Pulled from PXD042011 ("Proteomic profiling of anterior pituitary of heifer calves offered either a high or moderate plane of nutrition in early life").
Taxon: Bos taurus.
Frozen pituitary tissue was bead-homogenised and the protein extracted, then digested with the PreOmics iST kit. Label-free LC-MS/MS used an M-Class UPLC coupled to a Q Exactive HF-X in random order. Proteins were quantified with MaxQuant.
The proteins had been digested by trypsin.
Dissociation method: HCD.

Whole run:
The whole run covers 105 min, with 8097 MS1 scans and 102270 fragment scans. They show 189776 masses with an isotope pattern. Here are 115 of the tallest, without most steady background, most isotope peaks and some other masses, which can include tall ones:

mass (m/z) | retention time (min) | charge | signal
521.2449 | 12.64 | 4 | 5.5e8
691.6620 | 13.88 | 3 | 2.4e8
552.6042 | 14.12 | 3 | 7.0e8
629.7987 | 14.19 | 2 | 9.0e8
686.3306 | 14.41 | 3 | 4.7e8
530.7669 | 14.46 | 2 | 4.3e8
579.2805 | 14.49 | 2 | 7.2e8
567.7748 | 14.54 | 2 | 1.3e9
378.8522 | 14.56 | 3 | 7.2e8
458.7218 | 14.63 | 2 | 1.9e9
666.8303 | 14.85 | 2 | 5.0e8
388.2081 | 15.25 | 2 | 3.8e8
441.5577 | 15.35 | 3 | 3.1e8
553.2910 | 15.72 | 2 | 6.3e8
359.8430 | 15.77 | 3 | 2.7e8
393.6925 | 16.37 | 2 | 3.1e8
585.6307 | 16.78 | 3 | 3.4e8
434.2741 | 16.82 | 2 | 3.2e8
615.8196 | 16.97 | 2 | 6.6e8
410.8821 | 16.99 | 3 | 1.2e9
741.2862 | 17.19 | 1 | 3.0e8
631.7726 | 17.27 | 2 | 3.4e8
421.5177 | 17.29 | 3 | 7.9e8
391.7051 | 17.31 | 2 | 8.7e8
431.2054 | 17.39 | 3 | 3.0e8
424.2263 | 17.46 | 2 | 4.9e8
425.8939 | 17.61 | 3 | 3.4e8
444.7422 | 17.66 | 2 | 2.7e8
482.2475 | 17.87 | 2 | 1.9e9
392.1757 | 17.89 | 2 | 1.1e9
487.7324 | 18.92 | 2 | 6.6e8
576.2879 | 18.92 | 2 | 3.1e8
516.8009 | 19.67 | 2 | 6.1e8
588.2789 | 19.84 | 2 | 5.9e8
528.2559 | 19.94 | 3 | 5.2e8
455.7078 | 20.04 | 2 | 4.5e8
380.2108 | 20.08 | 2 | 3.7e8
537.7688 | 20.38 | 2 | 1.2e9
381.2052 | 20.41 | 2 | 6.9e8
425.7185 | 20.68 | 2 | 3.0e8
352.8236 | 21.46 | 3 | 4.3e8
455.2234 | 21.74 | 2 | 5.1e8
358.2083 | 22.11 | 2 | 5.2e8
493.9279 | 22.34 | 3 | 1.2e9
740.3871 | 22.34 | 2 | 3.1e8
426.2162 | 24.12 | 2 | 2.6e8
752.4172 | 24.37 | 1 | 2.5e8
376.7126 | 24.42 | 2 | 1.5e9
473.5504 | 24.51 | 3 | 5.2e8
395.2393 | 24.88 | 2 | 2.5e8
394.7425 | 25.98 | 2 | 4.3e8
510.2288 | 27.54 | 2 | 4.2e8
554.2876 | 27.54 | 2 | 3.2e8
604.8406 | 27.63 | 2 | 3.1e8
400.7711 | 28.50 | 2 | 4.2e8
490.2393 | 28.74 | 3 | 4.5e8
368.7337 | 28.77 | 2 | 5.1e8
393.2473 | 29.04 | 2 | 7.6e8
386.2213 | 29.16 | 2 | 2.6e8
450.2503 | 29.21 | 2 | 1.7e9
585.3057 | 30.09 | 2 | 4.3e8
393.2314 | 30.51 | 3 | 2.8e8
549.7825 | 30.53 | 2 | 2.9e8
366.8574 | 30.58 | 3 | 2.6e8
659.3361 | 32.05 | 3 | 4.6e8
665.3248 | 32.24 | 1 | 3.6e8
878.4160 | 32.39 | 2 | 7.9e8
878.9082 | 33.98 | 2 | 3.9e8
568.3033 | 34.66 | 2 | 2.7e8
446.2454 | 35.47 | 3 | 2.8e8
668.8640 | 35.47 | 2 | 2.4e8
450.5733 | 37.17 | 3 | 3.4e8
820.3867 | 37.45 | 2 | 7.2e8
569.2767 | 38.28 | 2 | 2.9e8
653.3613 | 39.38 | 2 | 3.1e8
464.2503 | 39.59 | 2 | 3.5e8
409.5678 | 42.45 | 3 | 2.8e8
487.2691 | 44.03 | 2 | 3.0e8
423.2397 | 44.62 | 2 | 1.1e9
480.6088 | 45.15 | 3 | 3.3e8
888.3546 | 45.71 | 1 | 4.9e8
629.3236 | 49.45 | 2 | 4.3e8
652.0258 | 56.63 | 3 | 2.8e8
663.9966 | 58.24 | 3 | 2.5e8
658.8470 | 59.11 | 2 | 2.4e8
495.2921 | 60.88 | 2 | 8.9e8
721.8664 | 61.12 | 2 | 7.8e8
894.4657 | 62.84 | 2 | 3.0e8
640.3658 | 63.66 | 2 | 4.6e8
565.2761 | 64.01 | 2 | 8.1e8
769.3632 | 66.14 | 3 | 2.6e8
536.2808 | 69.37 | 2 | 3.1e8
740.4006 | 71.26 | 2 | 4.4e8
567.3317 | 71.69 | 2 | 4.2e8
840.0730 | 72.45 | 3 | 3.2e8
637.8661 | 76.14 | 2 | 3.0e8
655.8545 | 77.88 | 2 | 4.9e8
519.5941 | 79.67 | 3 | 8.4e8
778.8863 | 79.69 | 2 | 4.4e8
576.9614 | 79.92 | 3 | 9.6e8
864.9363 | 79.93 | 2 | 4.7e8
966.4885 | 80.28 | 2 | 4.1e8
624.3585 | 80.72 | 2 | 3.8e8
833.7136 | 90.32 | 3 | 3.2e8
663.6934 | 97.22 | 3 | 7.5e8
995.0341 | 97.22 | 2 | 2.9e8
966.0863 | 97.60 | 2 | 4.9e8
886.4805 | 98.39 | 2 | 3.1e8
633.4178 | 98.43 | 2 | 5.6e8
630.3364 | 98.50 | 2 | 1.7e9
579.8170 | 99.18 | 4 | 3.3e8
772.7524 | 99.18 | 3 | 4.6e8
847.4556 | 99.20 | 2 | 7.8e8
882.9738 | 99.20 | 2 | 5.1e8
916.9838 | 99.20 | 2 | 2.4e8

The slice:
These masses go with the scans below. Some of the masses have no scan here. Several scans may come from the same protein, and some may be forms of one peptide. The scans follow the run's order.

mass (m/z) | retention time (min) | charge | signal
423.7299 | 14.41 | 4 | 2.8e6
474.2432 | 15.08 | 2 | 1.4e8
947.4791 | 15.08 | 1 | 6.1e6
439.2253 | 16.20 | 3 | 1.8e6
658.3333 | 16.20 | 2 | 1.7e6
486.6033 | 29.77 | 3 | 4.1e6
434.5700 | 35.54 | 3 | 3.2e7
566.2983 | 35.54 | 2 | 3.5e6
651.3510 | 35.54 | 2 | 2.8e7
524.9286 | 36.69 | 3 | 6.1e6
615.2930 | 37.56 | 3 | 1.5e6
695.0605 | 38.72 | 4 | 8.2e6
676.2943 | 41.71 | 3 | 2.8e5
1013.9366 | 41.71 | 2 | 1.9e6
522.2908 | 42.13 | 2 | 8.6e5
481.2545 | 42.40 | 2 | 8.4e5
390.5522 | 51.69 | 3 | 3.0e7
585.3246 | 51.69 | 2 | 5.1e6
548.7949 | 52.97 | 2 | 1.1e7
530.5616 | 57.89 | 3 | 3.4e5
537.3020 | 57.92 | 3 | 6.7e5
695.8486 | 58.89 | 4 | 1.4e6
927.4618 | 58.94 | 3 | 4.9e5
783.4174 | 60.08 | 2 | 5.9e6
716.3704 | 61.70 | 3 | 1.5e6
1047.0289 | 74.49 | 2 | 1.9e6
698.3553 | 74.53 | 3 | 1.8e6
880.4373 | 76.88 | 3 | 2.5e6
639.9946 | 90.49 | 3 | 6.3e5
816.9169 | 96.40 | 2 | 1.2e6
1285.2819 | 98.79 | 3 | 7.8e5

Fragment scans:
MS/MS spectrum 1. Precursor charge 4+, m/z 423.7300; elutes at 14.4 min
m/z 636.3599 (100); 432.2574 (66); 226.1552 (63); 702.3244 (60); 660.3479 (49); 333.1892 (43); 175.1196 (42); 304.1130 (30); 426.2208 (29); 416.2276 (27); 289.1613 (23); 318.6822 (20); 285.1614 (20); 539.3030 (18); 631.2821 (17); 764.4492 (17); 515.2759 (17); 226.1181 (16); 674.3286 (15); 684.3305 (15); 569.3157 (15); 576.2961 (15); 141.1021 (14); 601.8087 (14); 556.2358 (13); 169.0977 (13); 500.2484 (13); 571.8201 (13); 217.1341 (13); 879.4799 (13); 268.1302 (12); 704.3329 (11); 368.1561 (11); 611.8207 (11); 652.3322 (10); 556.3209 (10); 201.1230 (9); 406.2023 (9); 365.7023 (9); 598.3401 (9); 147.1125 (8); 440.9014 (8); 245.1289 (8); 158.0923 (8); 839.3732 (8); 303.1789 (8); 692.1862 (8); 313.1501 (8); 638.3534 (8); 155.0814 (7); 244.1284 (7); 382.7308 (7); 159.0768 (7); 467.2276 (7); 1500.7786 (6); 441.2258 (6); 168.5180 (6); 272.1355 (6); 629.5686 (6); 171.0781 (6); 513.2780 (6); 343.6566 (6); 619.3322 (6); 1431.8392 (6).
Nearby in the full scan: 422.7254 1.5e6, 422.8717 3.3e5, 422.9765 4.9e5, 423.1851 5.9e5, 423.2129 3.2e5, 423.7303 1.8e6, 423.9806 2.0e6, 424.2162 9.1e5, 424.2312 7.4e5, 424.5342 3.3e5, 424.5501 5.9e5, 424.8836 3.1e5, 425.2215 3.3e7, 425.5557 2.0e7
Ranking:
- FPKPAGSQDKPLHNR 0.99
Source protein: Secretogranin-3 (SCG3, A6QLI2)
Peak identities:
158.09 → y1-NH3
175.12 → y1
217.13 → a2
226.12 → PAG internal
245.13 → b2
272.14 → y2-NH3
289.16 → y2
313.15 → PAGS internal
318.68 → y5^2
382.73 → y6^2
426.22 → y3
539.30 → y4
556.24 → PAGSQD internal
576.30 → y10^2
598.34 → b6
611.82 → y11^2
619.33 → y5-NH3
636.36 → y5
660.35 → y12^2
764.45 → y6
879.48 → y7
1500.78 → b14-NH3

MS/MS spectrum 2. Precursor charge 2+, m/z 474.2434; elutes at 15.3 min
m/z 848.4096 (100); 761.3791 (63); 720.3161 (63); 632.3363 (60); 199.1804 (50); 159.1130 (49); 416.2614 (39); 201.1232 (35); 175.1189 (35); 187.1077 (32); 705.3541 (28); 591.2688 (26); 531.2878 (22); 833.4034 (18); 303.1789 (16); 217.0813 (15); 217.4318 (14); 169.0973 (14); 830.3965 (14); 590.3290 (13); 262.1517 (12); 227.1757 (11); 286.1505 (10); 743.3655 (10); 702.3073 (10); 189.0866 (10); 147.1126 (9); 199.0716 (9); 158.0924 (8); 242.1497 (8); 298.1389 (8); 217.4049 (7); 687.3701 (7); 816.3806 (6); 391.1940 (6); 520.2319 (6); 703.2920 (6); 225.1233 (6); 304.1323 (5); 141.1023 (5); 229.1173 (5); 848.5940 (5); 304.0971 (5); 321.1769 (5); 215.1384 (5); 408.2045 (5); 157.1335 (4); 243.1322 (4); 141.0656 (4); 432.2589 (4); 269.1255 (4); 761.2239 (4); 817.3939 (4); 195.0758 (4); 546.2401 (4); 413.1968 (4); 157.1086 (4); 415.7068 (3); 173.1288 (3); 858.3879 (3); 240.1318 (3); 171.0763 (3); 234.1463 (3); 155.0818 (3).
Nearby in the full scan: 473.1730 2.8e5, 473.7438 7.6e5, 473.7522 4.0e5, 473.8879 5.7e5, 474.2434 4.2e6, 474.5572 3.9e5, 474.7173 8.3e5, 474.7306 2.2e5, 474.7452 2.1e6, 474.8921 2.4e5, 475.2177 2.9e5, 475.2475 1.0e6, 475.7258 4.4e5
Ranking:
- VSETDIQR 0.99
Source protein: Neuroendocrine protein 7B2 (SCG5, Q2HJG0)
Peak identities:
157.11 → y1-H2O
158.09 → y1-NH3
159.11 → a2
169.10 → b2-H2O
175.12 → y1
187.11 → b2
189.09 → SE-CO internal
199.07 → SE-H2O internal
201.12 → DI-CO internal
217.08 → SE internal
229.12 → DI internal
242.15 → IQ internal
286.15 → y2-NH3
298.14 → b3-H2O
303.18 → y2
415.71 → y7-H2O^2
416.26 → y3
531.29 → y4
632.34 → y5
743.37 → y6-H2O
761.38 → y6
830.40 → y7-H2O
848.41 → y7

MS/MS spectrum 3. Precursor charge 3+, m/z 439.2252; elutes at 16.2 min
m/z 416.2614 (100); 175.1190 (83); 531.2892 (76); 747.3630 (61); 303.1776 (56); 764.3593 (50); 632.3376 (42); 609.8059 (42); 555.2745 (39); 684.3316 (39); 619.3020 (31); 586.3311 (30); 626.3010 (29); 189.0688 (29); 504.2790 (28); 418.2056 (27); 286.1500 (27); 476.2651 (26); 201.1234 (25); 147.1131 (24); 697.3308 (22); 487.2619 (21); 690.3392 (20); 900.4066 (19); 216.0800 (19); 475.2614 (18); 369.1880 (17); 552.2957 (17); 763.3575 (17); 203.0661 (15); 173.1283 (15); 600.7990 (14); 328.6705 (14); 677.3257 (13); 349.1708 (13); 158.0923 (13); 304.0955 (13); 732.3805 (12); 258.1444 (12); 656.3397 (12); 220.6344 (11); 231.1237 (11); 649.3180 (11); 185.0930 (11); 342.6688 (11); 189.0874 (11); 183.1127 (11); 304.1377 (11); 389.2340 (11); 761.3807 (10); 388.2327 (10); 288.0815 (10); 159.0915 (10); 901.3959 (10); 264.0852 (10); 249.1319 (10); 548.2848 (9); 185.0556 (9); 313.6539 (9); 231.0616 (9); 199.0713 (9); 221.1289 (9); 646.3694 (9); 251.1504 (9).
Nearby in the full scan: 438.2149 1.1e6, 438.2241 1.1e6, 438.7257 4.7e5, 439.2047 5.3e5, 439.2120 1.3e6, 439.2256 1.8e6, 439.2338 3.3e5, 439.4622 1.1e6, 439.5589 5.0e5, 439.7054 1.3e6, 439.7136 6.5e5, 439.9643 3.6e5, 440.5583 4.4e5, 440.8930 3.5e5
Relative to scan 2, the neutral mass is about 368.18 Da heavier. Shared peaks include scan 2's y1, y2, y3, y4, y5 and y6.
Ranking:
- PDRVSETDIQR 0.99
Source protein: Neuroendocrine protein 7B2 (SCG5, Q2HJG0)
Peak identities:
158.09 → y1-NH3
175.12 → y1
185.09 → a2
286.15 → y2-NH3
303.18 → y2
342.67 → b6^2
369.19 → b3
416.26 → y3
531.29 → y4
552.30 → y9^2
600.80 → y10-H2O^2
609.81 → y10^2
632.34 → y5
656.34 → a6
684.33 → b6
761.38 → y6
900.41 → b8

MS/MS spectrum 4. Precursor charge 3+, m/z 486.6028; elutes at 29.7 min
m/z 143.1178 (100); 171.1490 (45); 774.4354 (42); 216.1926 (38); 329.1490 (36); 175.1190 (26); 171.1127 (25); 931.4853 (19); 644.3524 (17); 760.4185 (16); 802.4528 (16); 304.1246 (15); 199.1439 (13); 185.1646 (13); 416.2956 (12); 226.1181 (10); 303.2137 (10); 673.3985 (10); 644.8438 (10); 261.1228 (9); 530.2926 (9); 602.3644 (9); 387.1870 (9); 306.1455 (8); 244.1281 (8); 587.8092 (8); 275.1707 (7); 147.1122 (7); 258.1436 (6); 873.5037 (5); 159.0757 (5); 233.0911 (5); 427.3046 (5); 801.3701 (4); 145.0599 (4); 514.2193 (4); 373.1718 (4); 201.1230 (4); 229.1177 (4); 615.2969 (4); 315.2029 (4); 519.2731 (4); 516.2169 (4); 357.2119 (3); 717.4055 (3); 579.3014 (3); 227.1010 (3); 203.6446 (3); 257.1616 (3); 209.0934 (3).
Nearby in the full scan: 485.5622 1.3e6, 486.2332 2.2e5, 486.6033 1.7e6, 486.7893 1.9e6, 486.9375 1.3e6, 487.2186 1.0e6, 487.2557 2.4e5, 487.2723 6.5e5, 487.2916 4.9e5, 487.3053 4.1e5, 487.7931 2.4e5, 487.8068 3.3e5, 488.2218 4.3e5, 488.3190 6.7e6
Ranking:
- GILDKEEADAIKR 0.99
Source protein: Secretogranin-3 (SCG3, A6QLI2)
Peak identities:
143.12 → a2
171.11 → b2
175.12 → y1
201.12 → LD-CO internal
229.12 → LD internal
244.13 → DK internal
258.14 → KE internal
303.21 → y2
357.21 → LDK internal
373.17 → DKE internal
387.19 → KEE internal
416.30 → y3
530.29 → y9^2
587.81 → y10^2
602.36 → y5
644.35 → y11^2
673.40 → y6
931.49 → y8

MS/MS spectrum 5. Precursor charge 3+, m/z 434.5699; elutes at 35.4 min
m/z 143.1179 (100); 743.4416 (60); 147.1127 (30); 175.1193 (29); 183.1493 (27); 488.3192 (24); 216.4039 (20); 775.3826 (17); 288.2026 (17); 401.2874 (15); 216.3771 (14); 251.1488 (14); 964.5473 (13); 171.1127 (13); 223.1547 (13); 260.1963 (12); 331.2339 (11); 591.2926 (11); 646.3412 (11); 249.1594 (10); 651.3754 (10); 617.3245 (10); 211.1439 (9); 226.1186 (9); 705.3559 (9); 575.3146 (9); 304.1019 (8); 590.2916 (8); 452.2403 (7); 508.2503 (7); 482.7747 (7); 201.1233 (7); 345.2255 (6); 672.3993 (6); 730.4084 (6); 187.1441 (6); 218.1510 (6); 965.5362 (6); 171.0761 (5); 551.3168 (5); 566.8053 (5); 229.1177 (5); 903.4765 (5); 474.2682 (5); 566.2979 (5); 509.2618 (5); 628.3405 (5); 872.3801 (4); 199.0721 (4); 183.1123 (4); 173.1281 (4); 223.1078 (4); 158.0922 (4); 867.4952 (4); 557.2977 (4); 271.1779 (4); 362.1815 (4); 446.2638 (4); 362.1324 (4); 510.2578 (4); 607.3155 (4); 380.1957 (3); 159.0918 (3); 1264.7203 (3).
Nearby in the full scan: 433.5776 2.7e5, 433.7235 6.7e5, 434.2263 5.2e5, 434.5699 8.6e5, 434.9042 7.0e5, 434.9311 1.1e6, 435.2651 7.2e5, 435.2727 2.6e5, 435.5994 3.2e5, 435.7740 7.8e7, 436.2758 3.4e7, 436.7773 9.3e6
Against scan 4, this peptide measures about 156.10 Da lighter. Shared peaks include that scan's b2. Shifted by that mass, divided by the ion's charge: scan 4's y2 to 147.11 (y1 here), y3 to 260.20 (y2 here), y5 to 446.26 (y4 here), y8 to 775.38 (y7 here), y9^2 to 452.24 (y8^2 here).
Ranking:
- GILDKEEADAIK 0.99
Source protein: Secretogranin-3 (SCG3, A6QLI2)
Peak identities:
143.12 → a2
147.11 → y1
171.11 → b2
260.20 → y2
331.23 → y3
446.26 → y4
452.24 → y8^2
557.30 → y10-H2O^2
566.30 → y10^2
646.34 → y6
775.38 → y7
903.48 → y8

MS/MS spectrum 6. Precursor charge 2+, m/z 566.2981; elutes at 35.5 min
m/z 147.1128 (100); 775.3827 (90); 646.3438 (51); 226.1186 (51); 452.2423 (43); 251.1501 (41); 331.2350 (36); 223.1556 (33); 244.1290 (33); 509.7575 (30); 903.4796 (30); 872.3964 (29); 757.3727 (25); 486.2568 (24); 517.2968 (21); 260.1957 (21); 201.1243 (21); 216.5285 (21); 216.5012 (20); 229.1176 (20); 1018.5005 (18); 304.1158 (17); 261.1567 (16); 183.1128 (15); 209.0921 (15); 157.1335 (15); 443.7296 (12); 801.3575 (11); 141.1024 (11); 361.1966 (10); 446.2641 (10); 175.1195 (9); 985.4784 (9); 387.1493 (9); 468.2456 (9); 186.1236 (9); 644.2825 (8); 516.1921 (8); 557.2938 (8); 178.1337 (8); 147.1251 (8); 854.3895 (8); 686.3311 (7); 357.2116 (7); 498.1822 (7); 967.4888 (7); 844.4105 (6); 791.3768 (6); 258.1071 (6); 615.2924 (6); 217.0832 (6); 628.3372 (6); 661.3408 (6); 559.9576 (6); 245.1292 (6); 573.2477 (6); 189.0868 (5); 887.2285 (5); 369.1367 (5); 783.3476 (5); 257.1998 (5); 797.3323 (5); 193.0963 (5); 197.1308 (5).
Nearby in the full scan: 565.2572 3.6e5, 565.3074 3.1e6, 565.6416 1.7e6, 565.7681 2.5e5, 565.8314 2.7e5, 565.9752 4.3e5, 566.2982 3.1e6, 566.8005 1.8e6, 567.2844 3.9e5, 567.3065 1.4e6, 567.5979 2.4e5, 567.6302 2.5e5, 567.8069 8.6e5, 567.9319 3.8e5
Relative to scan 5, this peptide measures about 170.11 Da lighter. The two peak together, so the shorter may have broken off the longer in the ion source. The peaks in common include scan 5's y1, y2, y3, y4, y6, y7, y8 and y8^2.
Ranking:
- LDKEEADAIK 0.99
Source protein: Secretogranin-3 (SCG3, A6QLI2)
Peak identities:
147.11 → y1
201.12 → a2
229.12 → b2
244.13 → DK internal
258.11 → ADA internal
260.20 → y2
331.24 → y3
357.21 → b3
387.15 → EADA internal
443.73 → y8-NH3^2
446.26 → y4
452.24 → y8^2
468.25 → b4-H2O
486.26 → b4
509.76 → y9^2
517.30 → y5
557.29 → precursor-H2O^2
615.29 → b5
628.34 → y6-H2O
646.34 → y6
686.33 → b6
757.37 → y7-H2O
775.38 → y7
783.35 → b7-H2O
801.36 → b7
854.39 → b8-H2O
872.40 → b8
903.48 → y8
967.49 → b9-H2O
985.48 → b9
1018.50 → y9

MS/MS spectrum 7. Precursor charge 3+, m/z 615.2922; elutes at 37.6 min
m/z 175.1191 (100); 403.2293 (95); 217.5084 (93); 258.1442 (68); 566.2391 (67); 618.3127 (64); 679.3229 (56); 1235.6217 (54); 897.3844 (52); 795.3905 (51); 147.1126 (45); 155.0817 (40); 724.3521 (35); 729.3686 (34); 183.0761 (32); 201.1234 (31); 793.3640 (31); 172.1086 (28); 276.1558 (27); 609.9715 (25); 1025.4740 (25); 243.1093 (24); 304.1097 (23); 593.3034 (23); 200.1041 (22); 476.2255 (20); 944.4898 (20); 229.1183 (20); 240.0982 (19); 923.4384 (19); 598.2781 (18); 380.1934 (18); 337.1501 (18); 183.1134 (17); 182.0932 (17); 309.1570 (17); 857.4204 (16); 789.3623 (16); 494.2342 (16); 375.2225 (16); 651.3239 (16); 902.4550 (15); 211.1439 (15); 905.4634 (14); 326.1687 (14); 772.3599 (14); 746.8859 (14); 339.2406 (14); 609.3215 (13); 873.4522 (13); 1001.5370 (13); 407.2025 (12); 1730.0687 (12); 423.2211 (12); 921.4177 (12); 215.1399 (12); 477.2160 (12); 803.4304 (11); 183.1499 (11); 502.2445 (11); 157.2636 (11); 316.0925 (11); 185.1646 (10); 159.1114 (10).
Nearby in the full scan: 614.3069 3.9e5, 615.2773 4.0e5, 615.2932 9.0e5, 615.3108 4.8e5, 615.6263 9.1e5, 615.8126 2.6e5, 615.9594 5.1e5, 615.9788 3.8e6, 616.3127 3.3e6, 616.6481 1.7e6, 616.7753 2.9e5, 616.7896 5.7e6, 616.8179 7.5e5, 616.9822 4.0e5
Ranking:
- M(ox)RDFINQQADAYVEK 0.99
Source protein: Secretogranin-3 (SCG3, A6QLI2)
Peak identities:
147.11 → y1
258.14 → y2-H2O
276.16 → y2
375.22 → y3
566.24 → b4
609.32 → y5
651.32 → a5
679.32 → b5
724.35 → y6
729.37 → b6-CH4SO
793.36 → b6
795.39 → y7
857.42 → b7-CH4SO
921.42 → b7
923.44 → y8
Looks chimeric with: QAGPASVPLKSEEEFEK (3+, m/z 615.98): b2 200.10, y3 423.22, y7 897.38, y8 1025.47, y10 1235.62

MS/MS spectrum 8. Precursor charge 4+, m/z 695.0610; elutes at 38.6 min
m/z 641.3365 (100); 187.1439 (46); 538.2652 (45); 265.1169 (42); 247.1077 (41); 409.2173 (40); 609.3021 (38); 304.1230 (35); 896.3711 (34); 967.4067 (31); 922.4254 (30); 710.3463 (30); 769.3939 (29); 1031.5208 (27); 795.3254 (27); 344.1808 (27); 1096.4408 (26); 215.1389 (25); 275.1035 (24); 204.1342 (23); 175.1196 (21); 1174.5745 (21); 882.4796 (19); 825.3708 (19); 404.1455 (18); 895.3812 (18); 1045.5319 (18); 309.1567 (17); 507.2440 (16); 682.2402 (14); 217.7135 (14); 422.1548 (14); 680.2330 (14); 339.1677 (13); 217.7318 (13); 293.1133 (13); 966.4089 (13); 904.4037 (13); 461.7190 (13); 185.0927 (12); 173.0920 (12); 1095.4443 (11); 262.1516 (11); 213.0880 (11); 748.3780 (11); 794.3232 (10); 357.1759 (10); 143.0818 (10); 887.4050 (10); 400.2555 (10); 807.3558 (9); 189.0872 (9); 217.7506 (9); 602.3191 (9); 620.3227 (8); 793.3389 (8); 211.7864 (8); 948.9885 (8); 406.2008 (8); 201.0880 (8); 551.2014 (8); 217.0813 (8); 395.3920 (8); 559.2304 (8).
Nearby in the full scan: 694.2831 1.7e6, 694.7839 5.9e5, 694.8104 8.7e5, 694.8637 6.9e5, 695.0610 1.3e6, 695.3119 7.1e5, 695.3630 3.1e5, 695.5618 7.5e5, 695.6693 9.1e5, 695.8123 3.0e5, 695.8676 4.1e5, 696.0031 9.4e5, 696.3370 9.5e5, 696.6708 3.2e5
Ranking:
- PNPC(cam)PVGKTDDGC(cam)LENTPDTAEFSR 0.90
Source protein: Neuroendocrine protein 7B2 (SCG5, Q2HJG0)
Peak identities:
175.12 → y1
262.15 → y2
309.16 → b3
339.17 → LEN-H2O internal
357.18 → LEN internal
409.22 → y3
461.72 → y8^2
538.27 → y4
609.30 → y5
710.35 → y6
807.36 → y7-H2O
825.37 → y7
904.40 → y8-H2O
922.43 → y8

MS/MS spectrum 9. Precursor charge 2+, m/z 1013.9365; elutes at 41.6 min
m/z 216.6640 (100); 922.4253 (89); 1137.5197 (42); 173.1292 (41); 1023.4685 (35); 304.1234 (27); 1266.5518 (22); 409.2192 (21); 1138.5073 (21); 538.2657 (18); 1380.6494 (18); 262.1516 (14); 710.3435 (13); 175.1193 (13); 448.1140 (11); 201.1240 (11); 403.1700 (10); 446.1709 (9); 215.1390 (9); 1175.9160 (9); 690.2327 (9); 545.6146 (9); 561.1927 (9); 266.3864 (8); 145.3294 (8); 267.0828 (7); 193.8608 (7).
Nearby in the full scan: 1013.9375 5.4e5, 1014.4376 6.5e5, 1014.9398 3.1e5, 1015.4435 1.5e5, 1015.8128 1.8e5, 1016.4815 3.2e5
Ranking:
- TVDDGC(cam)LENTPDTAEFSR 0.99
Source protein: a variant or close relative of Neuroendocrine protein 7B2 (SCG5, Q2HJG0)
Peak identities:
173.13 → a2
175.12 → y1
201.12 → b2
262.15 → y2
409.22 → y3
446.17 → DGC(cam)L internal
448.11 → DDGC(cam) internal
538.27 → y4
710.34 → y6
922.43 → y8
1023.47 → y9
1137.52 → y10
1266.55 → y11

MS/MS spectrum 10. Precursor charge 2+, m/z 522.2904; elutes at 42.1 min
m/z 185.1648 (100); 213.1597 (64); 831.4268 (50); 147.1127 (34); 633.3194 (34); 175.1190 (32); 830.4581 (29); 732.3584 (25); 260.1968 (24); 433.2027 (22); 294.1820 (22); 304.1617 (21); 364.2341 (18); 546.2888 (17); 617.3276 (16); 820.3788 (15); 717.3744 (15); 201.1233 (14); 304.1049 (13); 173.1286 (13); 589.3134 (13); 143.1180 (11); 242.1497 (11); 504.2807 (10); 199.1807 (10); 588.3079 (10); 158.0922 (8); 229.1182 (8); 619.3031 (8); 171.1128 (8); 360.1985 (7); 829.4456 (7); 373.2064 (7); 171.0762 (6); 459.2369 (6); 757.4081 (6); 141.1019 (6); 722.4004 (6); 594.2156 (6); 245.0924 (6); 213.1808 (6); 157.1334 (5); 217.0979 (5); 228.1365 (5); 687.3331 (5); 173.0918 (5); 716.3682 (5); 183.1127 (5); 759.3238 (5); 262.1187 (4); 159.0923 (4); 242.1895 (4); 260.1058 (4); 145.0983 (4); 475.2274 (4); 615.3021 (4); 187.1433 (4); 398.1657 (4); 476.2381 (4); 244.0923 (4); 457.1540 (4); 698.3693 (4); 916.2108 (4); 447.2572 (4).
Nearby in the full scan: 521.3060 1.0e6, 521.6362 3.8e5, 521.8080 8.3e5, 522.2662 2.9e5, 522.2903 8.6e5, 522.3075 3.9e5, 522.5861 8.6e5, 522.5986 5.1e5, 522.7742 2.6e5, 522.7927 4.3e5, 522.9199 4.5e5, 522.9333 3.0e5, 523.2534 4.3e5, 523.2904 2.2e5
Ranking:
- VIVDALEER 0.99
Source protein: Tripartite motif-containing protein 29 (TRIM29, A0A3Q1MGC2)
Peak identities:
158.09 → y1-NH3
175.12 → y1
185.16 → a2
213.16 → b2
304.16 → y2
433.20 → y3
546.29 → y4
617.33 → y5
722.40 → b7-H2O
732.36 → y6
831.43 → y7
Looks chimeric with: IVLQIDNAR (2+, m/z 521.31): y3 360.20, y4 475.23, y5 588.31, y6 716.37

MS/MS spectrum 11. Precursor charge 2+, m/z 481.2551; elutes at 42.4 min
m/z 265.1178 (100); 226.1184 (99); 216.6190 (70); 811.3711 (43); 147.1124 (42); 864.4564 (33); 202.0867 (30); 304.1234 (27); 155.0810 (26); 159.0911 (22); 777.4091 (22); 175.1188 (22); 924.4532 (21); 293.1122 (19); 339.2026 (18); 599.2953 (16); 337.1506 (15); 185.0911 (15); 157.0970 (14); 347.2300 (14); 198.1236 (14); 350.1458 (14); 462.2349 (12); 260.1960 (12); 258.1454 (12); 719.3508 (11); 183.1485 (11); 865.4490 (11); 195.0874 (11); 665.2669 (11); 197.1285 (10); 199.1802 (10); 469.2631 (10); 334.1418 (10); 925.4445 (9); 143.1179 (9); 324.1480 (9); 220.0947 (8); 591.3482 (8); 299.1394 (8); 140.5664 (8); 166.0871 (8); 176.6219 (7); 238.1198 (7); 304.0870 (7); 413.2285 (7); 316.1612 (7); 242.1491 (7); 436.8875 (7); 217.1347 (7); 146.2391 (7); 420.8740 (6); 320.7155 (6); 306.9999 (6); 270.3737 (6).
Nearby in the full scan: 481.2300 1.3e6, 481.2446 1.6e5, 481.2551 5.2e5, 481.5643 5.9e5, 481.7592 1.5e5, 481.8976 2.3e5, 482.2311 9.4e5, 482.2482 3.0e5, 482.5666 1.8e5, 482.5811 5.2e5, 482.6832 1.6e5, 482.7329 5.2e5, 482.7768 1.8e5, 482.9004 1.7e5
Ranking:
- PSADLMSLK 0.99
Source protein: sphinganine-1-phosphate aldolase (SGPL1, A0A3Q1LM94)
Peak identities:
147.11 → y1
157.10 → a2
185.09 → b2
238.12 → b3-H2O
260.20 → y2
347.23 → y3
591.35 → y5
777.41 → y7
864.46 → y8
Looks chimeric with: YEPQLPDHWEK (3+, m/z 481.23): b2 293.11, y3 462.23, y4 599.30, y6 811.37, y7 924.45

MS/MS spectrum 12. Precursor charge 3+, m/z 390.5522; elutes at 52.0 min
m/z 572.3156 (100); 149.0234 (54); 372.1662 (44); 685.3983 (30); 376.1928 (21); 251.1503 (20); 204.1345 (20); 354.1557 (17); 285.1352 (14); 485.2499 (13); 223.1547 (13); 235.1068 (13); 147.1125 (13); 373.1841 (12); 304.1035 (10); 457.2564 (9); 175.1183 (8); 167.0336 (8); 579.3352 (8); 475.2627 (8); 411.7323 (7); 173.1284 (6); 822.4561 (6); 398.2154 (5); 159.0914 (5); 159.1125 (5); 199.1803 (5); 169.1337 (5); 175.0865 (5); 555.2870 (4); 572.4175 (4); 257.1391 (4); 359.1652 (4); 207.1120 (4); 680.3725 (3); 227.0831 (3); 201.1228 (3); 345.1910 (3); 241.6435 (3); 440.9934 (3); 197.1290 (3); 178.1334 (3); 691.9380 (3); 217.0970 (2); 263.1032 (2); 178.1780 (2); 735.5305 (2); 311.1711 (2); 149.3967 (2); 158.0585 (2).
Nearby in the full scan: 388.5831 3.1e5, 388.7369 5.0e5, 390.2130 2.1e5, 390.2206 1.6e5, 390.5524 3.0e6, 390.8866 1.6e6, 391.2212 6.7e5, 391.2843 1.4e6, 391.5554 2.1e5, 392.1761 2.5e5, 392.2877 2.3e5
Ranking:
- ISFHLPVNSR 0.99
Source protein: Transmembrane emp24 domain-containing protein 10 (TMED10, Q5E971)
Peak identities:
169.13 → PV-CO internal
173.13 → a2
175.12 → y1
197.13 → PV internal
201.12 → b2
207.11 → SF-CO internal
217.10 → SF-H2O internal
223.15 → HL-CO internal
235.11 → SF internal
251.15 → HL internal
257.14 → FH-CO internal
285.14 → FH internal
311.17 → PVN internal
354.16 → SFH-H2O internal
359.17 → y3-NH3
372.17 → SFH internal
376.19 → y3
398.22 → FHL internal
411.73 → y7^2
457.26 → a4
475.26 → y4
485.25 → b4
555.29 → y5-NH3
572.32 → y5
685.40 → y6
822.46 → y7

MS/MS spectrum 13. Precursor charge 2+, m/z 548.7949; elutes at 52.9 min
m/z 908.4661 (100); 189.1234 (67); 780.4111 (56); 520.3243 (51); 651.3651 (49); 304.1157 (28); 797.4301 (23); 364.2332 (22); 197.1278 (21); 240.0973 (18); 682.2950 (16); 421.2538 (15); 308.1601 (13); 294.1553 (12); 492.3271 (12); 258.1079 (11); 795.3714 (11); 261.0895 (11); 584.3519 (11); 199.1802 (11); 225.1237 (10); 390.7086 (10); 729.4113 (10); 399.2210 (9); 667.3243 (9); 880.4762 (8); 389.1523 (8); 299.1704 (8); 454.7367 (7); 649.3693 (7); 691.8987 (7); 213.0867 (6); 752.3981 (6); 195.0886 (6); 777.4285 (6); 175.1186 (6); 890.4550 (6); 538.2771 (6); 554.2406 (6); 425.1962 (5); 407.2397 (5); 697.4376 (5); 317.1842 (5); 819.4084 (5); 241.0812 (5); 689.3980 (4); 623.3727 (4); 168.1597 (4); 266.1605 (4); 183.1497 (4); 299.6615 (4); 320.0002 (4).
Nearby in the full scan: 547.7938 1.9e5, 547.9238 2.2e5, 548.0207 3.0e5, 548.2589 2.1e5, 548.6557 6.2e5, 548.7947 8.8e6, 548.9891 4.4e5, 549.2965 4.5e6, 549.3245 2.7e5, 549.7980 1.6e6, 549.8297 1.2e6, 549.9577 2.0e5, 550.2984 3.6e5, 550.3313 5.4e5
Ranking:
- LLHGVMEQLG 0.99
Source protein: Neuroendocrine protein 7B2 (SCG5, Q2HJG0)
Peak identities:
189.12 → y2
195.09 → HG internal
199.18 → a2
240.10 → EQ-H2O internal
258.11 → EQ internal
261.09 → ME internal
294.16 → HGV internal
299.17 → y3-H2O
317.18 → y3
364.23 → b3
389.15 → MEQ internal
390.71 → b7^2
407.24 → LHGV internal
421.25 → b4
425.20 → HGVM internal
454.74 → b8^2
492.33 → a5
520.32 → b5
623.37 → a6
651.37 → b6
780.41 → b7
880.48 → a8
890.46 → b8-H2O
908.47 → b8

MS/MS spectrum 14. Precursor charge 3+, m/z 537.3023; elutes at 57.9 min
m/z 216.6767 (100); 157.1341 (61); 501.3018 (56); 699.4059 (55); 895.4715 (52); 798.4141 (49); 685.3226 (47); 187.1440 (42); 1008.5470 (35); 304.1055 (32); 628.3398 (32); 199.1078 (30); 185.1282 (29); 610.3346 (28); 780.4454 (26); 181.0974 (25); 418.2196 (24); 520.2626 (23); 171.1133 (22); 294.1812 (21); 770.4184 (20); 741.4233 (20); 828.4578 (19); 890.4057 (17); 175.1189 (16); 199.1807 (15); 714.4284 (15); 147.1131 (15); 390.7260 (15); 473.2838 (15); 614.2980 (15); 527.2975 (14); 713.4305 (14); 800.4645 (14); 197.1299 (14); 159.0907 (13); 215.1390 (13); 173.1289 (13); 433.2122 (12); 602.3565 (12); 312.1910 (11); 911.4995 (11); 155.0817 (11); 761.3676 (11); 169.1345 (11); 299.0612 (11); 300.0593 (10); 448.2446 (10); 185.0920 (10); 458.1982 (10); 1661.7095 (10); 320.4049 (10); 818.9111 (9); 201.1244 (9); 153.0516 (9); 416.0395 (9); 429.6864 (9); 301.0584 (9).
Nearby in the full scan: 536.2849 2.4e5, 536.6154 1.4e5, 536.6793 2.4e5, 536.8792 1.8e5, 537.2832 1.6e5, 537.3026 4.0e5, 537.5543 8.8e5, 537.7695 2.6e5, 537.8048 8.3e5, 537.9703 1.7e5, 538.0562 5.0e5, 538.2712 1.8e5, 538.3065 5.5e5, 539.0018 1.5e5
Ranking:
- RGEDVGALLPTPGLSK 0.99
Source protein: IgG receptor FcRn large subunit p51 (FCGRT, F6R592)
Peak identities:
147.11 → y1
294.18 → LPT-H2O internal
312.19 → LPT internal
458.20 → b4
501.30 → y5
602.36 → y6
614.30 → b6
685.32 → b7
699.41 → y7
770.42 → a8
798.41 → b8
911.50 → b9
1008.55 → b10

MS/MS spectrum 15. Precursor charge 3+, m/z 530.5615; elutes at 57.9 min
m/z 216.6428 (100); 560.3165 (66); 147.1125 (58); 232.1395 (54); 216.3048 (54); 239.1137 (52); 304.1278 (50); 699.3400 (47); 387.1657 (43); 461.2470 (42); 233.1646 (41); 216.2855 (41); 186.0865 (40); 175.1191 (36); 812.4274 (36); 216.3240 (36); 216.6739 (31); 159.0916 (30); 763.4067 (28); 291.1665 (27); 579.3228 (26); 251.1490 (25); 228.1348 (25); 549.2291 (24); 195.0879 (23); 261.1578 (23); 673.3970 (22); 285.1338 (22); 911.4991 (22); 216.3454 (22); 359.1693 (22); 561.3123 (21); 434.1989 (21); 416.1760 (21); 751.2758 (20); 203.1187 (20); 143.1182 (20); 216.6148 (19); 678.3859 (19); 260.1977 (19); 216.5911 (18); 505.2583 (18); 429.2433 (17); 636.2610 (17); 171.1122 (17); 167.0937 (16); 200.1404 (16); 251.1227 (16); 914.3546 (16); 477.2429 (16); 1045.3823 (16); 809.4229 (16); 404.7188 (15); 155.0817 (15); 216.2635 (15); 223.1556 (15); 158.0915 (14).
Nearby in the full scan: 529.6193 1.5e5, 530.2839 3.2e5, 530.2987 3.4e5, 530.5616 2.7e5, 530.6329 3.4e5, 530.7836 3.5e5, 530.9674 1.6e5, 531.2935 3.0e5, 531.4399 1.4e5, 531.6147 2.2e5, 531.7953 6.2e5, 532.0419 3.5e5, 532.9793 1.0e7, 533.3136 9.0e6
Ranking:
- FLFHMYDSDSDGR 0.99
Source protein: Calcineurin B homologous protein 3 (TESC, F1MDB6)
Peak identities:
158.09 → y1-NH3
175.12 → y1
232.14 → y2
233.16 → a2
261.16 → b2
434.20 → y4
549.23 → y5
636.26 → y6
751.28 → y7
914.35 → y8
1045.38 → y9

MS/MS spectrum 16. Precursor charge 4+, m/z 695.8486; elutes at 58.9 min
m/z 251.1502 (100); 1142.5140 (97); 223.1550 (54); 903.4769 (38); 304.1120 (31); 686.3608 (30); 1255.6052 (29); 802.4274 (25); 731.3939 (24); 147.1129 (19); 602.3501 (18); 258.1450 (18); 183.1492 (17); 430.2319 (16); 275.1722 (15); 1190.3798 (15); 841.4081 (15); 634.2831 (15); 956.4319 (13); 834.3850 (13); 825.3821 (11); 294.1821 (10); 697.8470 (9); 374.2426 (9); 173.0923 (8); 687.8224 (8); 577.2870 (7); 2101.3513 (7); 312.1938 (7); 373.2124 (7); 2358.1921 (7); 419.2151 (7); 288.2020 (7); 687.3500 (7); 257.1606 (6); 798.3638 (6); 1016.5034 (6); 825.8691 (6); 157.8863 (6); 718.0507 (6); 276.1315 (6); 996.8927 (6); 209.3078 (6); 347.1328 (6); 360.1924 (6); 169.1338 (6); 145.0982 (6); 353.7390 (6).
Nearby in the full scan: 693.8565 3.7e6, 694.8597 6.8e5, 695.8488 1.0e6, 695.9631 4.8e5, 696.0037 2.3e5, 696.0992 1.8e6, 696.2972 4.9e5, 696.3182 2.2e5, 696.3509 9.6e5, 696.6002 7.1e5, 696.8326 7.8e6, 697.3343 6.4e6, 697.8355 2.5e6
Ranking:
- KFQDDPDGLHQLDGTPLTAEDIVQK 0.90
Source protein: Secretogranin-3 (SCG3, A6QLI2)
Peak identities:
147.11 → y1
257.16 → y2-H2O
258.15 → y2-NH3
275.17 → y2
294.18 → TPL-H2O internal
312.19 → TPL internal
374.24 → y3
602.35 → y5
634.28 → b5
697.85 → b12^2
731.39 → y6
802.43 → y7
825.38 → b15-H2O^2
825.87 → b15-NH3^2
834.39 → b15^2
903.48 → y8
1016.50 → b19-H2O^2
Looks chimeric with: HLWDYTFGPEK (2+, m/z 696.83): b2 251.15, y4 430.23, y7 841.41, y8 956.43, y9 1142.51, y10 1255.61

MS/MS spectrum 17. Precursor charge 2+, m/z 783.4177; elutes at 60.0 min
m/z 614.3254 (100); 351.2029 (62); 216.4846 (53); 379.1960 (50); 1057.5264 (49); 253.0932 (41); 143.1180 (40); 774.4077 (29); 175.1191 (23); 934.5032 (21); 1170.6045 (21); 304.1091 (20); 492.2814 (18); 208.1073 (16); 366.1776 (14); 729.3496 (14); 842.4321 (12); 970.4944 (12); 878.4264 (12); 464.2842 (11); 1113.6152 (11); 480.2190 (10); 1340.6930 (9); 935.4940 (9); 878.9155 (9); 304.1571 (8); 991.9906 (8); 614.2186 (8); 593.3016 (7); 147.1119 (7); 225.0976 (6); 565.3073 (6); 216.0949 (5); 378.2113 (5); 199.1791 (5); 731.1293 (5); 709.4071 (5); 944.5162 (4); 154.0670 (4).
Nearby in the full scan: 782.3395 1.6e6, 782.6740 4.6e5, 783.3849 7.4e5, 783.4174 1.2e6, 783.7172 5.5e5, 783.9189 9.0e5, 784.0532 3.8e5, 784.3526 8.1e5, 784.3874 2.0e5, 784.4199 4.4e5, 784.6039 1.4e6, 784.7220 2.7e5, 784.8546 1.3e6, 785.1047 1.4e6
Ranking:
- QPGIISQLDPVNER 0.99
Source protein: ATP-dependent RNA helicase A (DHX9, Q28141)
Peak identities:
175.12 → y1
208.11 → b2-H2O
216.09 → SQ internal
304.16 → y2
378.21 → b4-H2O
379.20 → b4-NH3
492.28 → b5-NH3
614.33 → y5
729.35 → y6
774.41 → precursor-H2O^2
842.43 → y7
934.50 → b9-H2O
935.49 → b9-NH3
970.49 → y8
1057.53 → y9
1170.60 → y10
1340.69 → y12

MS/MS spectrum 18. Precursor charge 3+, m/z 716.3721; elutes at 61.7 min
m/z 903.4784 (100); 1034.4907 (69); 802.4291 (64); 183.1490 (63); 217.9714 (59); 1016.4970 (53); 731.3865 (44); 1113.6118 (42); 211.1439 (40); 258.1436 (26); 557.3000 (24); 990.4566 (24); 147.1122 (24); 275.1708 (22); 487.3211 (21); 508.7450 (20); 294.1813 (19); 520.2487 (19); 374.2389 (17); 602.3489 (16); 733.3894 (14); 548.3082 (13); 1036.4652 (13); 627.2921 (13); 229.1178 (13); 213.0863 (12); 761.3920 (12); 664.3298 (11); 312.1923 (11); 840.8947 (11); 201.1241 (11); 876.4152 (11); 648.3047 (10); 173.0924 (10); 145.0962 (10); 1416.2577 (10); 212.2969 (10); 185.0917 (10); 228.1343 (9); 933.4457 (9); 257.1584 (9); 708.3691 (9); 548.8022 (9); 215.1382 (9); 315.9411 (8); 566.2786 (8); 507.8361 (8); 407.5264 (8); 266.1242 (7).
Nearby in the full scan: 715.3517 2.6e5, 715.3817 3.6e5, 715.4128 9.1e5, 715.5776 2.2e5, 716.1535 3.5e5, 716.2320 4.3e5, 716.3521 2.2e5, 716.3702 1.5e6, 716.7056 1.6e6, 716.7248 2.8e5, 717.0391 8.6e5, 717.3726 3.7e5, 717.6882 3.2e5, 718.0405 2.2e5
Relative to scan 16, the neutral mass is about 633.27 Da lighter. The peaks in common include scan 16's y1, y2, y3, y5, y6, y7 and y8.
Ranking:
- PDGLHQLDGTPLTAEDIVQK 0.99
Source protein: Secretogranin-3 (SCG3, A6QLI2)
Peak identities:
145.10 → TA-CO internal
147.11 → y1
173.09 → TA internal
183.15 → PL-CO internal
185.09 → a2
201.12 → LD-CO internal
211.14 → PL internal
213.09 → b2
215.14 → LT internal
228.13 → VQ internal
229.12 → LD internal
257.16 → y2-H2O
258.14 → y2-NH3
266.12 → HQ internal
275.17 → y2
294.18 → TPL-H2O internal
312.19 → TPL internal
374.24 → y3
487.32 → y4
508.75 → b10-H2O^2
520.25 → b5
548.31 → y10-H2O^2
548.80 → y10-NH3^2
557.30 → y10^2
566.28 → b11^2
602.35 → y5
627.29 → PLTAED internal
648.30 → b6
664.33 → b13-H2O^2
731.39 → y6
761.39 → b7
802.43 → y7
876.42 → b8
903.48 → y8
933.45 → b9
1034.49 → b10
1113.61 → y10

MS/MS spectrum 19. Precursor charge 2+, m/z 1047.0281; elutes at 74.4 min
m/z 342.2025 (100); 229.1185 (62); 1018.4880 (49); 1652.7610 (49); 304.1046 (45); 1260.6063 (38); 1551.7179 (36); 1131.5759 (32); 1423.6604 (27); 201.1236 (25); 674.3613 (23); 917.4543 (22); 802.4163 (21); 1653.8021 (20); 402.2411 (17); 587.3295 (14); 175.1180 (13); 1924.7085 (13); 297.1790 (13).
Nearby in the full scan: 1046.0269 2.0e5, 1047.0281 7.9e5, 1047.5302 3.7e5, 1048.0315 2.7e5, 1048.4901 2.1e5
Ranking:
- DLLVTGAYEITDQSGGAGGLR 0.99
Source protein: Transmembrane emp24 domain-containing protein 10 (TMED10, Q5E971)
Peak identities:
175.12 → y1
201.12 → a2
229.12 → b2
342.20 → b3
402.24 → y4
587.33 → y7
674.36 → y8
802.42 → y9
917.45 → y10
1018.49 → y11
1131.58 → y12
1260.61 → y13
1423.66 → y14
1551.72 → y16
1652.76 → y17

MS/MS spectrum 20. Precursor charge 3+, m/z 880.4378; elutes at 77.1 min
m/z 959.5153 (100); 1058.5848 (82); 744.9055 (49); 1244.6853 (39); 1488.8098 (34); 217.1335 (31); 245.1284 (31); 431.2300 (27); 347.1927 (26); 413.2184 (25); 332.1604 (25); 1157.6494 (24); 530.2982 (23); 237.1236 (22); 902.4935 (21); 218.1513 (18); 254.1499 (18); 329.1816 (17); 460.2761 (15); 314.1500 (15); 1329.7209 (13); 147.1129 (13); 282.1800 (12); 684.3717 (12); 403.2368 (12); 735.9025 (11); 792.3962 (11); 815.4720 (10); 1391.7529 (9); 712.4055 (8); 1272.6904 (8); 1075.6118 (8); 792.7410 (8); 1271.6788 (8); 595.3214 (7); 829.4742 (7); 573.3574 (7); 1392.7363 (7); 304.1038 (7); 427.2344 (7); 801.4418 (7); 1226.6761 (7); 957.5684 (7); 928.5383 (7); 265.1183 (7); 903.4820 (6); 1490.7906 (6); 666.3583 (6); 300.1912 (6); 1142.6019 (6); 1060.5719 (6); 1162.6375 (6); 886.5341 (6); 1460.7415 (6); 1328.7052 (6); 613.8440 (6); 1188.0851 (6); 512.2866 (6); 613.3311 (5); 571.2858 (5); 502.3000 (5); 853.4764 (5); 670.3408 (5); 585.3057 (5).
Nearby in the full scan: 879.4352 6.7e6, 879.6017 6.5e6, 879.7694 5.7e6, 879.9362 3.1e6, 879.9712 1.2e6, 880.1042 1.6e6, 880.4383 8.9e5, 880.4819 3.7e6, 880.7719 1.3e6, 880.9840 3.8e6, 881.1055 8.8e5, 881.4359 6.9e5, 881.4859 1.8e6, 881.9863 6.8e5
Ranking:
- TYPPENKPGESNYSFVDNLNLLK 0.90
Source protein: Secretogranin-3 (SCG3, A6QLI2)
Peak identities:
147.11 → y1
237.12 → a2
265.12 → b2
792.40 → y21^3
829.47 → y7
928.54 → y8
1058.58 → y9-NH3
1075.61 → y9
1162.64 → y10
1188.09 → y21^2
Looks chimeric with: ISVMGGEQAANVLATVAK (2+, m/z 879.97): y2 218.15, b3 300.19, b4 431.23, y9 886.53, y10 957.57, y14 1328.71

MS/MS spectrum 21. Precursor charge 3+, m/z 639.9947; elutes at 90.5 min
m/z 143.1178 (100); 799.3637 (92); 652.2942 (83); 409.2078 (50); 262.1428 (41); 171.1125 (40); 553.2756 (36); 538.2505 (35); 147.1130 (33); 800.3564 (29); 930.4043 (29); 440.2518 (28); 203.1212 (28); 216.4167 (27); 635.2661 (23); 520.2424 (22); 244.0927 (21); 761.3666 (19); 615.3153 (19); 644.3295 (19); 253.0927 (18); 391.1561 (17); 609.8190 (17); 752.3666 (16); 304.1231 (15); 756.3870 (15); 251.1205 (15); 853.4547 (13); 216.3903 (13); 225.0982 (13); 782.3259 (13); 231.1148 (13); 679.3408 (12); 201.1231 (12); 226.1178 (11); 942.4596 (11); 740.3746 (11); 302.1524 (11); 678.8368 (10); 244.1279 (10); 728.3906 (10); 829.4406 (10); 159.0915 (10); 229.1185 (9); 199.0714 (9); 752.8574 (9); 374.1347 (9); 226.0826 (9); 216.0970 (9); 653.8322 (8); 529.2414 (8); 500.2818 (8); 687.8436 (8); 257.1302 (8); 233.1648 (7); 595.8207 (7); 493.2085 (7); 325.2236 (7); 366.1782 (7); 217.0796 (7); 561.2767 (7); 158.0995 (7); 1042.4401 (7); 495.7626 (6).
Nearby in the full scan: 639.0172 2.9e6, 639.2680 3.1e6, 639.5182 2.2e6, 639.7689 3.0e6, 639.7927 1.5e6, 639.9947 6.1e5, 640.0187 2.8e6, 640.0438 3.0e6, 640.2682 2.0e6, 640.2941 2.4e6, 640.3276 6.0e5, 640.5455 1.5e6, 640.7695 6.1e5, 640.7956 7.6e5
Ranking:
- ERLLDEWFTLDEVPR 0.90
Source protein: Extended synaptotagmin-2 (ESYT2, A0AAA9SS32)
Peak identities:
159.09 → Imm-W
500.28 → y4
615.32 → y5
728.39 → y6
756.39 → b6
829.44 → y7
942.46 → b7

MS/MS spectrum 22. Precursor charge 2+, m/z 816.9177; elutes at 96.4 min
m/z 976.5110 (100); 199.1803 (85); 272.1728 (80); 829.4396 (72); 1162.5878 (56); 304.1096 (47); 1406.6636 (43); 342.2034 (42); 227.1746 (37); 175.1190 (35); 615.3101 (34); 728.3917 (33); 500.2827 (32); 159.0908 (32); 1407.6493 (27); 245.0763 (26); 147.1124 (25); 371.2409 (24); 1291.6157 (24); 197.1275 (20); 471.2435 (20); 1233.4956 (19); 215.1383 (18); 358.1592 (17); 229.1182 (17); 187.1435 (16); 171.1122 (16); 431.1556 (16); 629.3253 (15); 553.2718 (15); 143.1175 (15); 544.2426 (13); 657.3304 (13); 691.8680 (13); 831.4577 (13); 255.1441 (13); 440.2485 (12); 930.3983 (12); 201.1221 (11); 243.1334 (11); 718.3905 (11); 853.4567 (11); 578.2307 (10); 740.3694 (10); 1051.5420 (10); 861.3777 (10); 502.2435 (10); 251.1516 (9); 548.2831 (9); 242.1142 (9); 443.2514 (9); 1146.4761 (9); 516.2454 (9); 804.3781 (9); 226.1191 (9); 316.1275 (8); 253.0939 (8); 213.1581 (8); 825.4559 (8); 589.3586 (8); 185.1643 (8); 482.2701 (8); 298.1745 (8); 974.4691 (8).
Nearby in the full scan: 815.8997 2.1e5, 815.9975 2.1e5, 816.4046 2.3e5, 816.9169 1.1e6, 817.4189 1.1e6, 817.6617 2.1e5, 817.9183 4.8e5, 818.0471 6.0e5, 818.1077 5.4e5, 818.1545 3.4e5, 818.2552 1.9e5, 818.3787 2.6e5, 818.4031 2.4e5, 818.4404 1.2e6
Relative to scan 21, the neutral mass is about 285.14 Da lighter. Recurring here: that scan's y4, y5, y6 and y7. Moved by the same mass: that scan's b6 to 471.24 (b4 here), b7 to 657.33 (b5 here).
Ranking:
- LLDEWFTLDEVPR 0.99
Source protein: Extended synaptotagmin-2 (ESYT2, A0AAA9SS32)
Peak identities:
159.09 → Imm-W
175.12 → y1
187.14 → TL-CO internal
197.13 → VP internal
199.18 → a2
201.12 → LD-CO internal
215.14 → TL internal
227.17 → b2
229.12 → LD internal
245.08 → DE internal
255.14 → y2-NH3
272.17 → y2
316.13 → EW internal
342.20 → b3
358.16 → LDE internal
371.24 → y3
431.16 → DEW internal
443.25 → a4
471.24 → b4
482.27 → y4-H2O
500.28 → y4
544.24 → LDEW internal
548.28 → WFTL internal
615.31 → y5
629.33 → a5
657.33 → b5
728.39 → y6
804.38 → b6
829.44 → y7
976.51 → y8
1162.59 → y9
1291.62 → y10
1406.66 → y11

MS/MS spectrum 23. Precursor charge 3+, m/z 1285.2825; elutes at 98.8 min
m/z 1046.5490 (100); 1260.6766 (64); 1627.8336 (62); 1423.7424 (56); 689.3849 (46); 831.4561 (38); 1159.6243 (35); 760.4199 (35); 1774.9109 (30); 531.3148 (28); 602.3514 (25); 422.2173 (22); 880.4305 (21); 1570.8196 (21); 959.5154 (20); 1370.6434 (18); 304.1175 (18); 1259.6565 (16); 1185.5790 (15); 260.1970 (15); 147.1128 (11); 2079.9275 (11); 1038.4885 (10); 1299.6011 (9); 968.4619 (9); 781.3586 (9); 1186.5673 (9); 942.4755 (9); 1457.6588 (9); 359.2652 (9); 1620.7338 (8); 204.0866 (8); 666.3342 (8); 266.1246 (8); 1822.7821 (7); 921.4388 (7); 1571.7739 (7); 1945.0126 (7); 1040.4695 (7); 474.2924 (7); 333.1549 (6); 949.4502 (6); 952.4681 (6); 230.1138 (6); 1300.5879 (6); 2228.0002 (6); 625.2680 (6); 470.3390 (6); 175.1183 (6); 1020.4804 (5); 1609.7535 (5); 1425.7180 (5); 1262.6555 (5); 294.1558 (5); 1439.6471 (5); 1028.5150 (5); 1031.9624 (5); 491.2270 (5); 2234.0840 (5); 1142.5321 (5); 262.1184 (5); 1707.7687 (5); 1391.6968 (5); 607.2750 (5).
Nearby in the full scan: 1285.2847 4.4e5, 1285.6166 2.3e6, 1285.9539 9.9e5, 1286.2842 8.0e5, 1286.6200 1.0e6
Ranking:
- GVHQPFDVSAFNASYSDSGLFGFYTISQAASAGDVIK 0.99
Source protein: Cytochrome b-c1 complex subunit 2, mitochondrial (UQCRC2, P23004)
Peak identities:
147.11 → y1
230.11 → AAS internal
260.20 → y2
262.12 → FN internal
266.12 → HQ internal
294.16 → b3
333.15 → AFN internal
359.27 → y3
422.22 → b4
474.29 → y4
531.31 → y5
602.35 → y6
666.33 → b6
689.38 → y7
760.42 → y8
781.36 → b7
831.46 → y9
880.43 → b8
942.48 → y10-NH3
949.45 → b9-H2O
959.52 → y10
1020.48 → b10-H2O
1031.96 → b20-NH3^2
1038.49 → b10
1040.47 → b20^2
1046.55 → y11
1142.53 → b22^2
1159.62 → y12
1185.58 → b11
1260.68 → y13
1299.60 → b12
1370.64 → b13
1423.74 → y14
1439.65 → b14-H2O
1457.66 → b14
1570.82 → y15
1620.73 → b15
1627.83 → y16
1707.77 → b16
1774.91 → y17
1822.78 → b17
1945.01 → y19
2079.93 → b20
2234.08 → y22

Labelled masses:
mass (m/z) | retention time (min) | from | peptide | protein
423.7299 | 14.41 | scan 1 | FPKPAGSQDKPLHNR | SCG3
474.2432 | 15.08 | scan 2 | VSETDIQR | SCG5
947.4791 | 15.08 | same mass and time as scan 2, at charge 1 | VSETDIQR | SCG5
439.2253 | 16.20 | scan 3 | PDRVSETDIQR | SCG5
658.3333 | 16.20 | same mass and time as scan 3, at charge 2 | PDRVSETDIQR | SCG5
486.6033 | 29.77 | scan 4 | GILDKEEADAIKR | SCG3
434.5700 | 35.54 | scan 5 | GILDKEEADAIK | SCG3
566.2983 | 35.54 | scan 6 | LDKEEADAIK | SCG3
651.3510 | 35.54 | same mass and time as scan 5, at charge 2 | GILDKEEADAIK | SCG3
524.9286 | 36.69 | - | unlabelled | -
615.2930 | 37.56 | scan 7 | M(ox)RDFINQQADAYVEK | SCG3
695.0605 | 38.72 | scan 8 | PNPC(cam)PVGKTDDGC(cam)LENTPDTAEFSR | SCG5
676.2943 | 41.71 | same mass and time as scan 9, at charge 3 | TVDDGC(cam)LENTPDTAEFSR | a variant or close relative of SCG5
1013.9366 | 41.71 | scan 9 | TVDDGC(cam)LENTPDTAEFSR | a variant or close relative of SCG5
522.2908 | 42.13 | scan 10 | VIVDALEER | TRIM29
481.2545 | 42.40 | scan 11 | PSADLMSLK | SGPL1
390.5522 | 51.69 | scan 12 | ISFHLPVNSR | TMED10
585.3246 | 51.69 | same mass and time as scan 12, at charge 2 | ISFHLPVNSR | TMED10
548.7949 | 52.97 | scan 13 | LLHGVMEQLG | SCG5
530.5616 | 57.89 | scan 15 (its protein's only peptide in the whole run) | FLFHMYDSDSDGR | TESC (rests on one peptide)
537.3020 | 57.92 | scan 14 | RGEDVGALLPTPGLSK | FCGRT
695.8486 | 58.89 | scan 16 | KFQDDPDGLHQLDGTPLTAEDIVQK | SCG3
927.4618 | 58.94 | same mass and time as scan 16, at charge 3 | KFQDDPDGLHQLDGTPLTAEDIVQK | SCG3
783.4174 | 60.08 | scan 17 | QPGIISQLDPVNER | DHX9
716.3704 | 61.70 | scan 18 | PDGLHQLDGTPLTAEDIVQK | SCG3
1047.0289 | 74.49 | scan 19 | DLLVTGAYEITDQSGGAGGLR | TMED10
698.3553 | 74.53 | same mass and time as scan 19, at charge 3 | DLLVTGAYEITDQSGGAGGLR | TMED10
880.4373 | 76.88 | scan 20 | TYPPENKPGESNYSFVDNLNLLK | SCG3
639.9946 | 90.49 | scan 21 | ERLLDEWFTLDEVPR | ESYT2
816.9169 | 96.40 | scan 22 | LLDEWFTLDEVPR | ESYT2
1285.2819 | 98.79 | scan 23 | GVHQPFDVSAFNASYSDSGLFGFYTISQAASAGDVIK | UQCRC2

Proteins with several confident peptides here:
- Scans 1, 4, 5, 6, 7, 16, 18 and 20: 8 peptides of Secretogranin-3 (SCG3, A6QLI2). These scans cover residues 23-37, 60-82, 133-157 and 439-466 of its 471 residues.
- Scans 2, 3, 8, 9 and 13: 5 peptides of Neuroendocrine protein 7B2 (SCG5, Q2HJG0) or of its close relatives.
- Scans 12 and 19: 2 peptides of Transmembrane emp24 domain-containing protein 10 (TMED10, Q5E971). These scans cover residues 32-41 and 51-71 of its 219 residues.
- Scans 21 and 22: 2 peptides of Extended synaptotagmin-2 (ESYT2, A0AAA9SS32). These scans cover residues 465-479 of its 929 residues.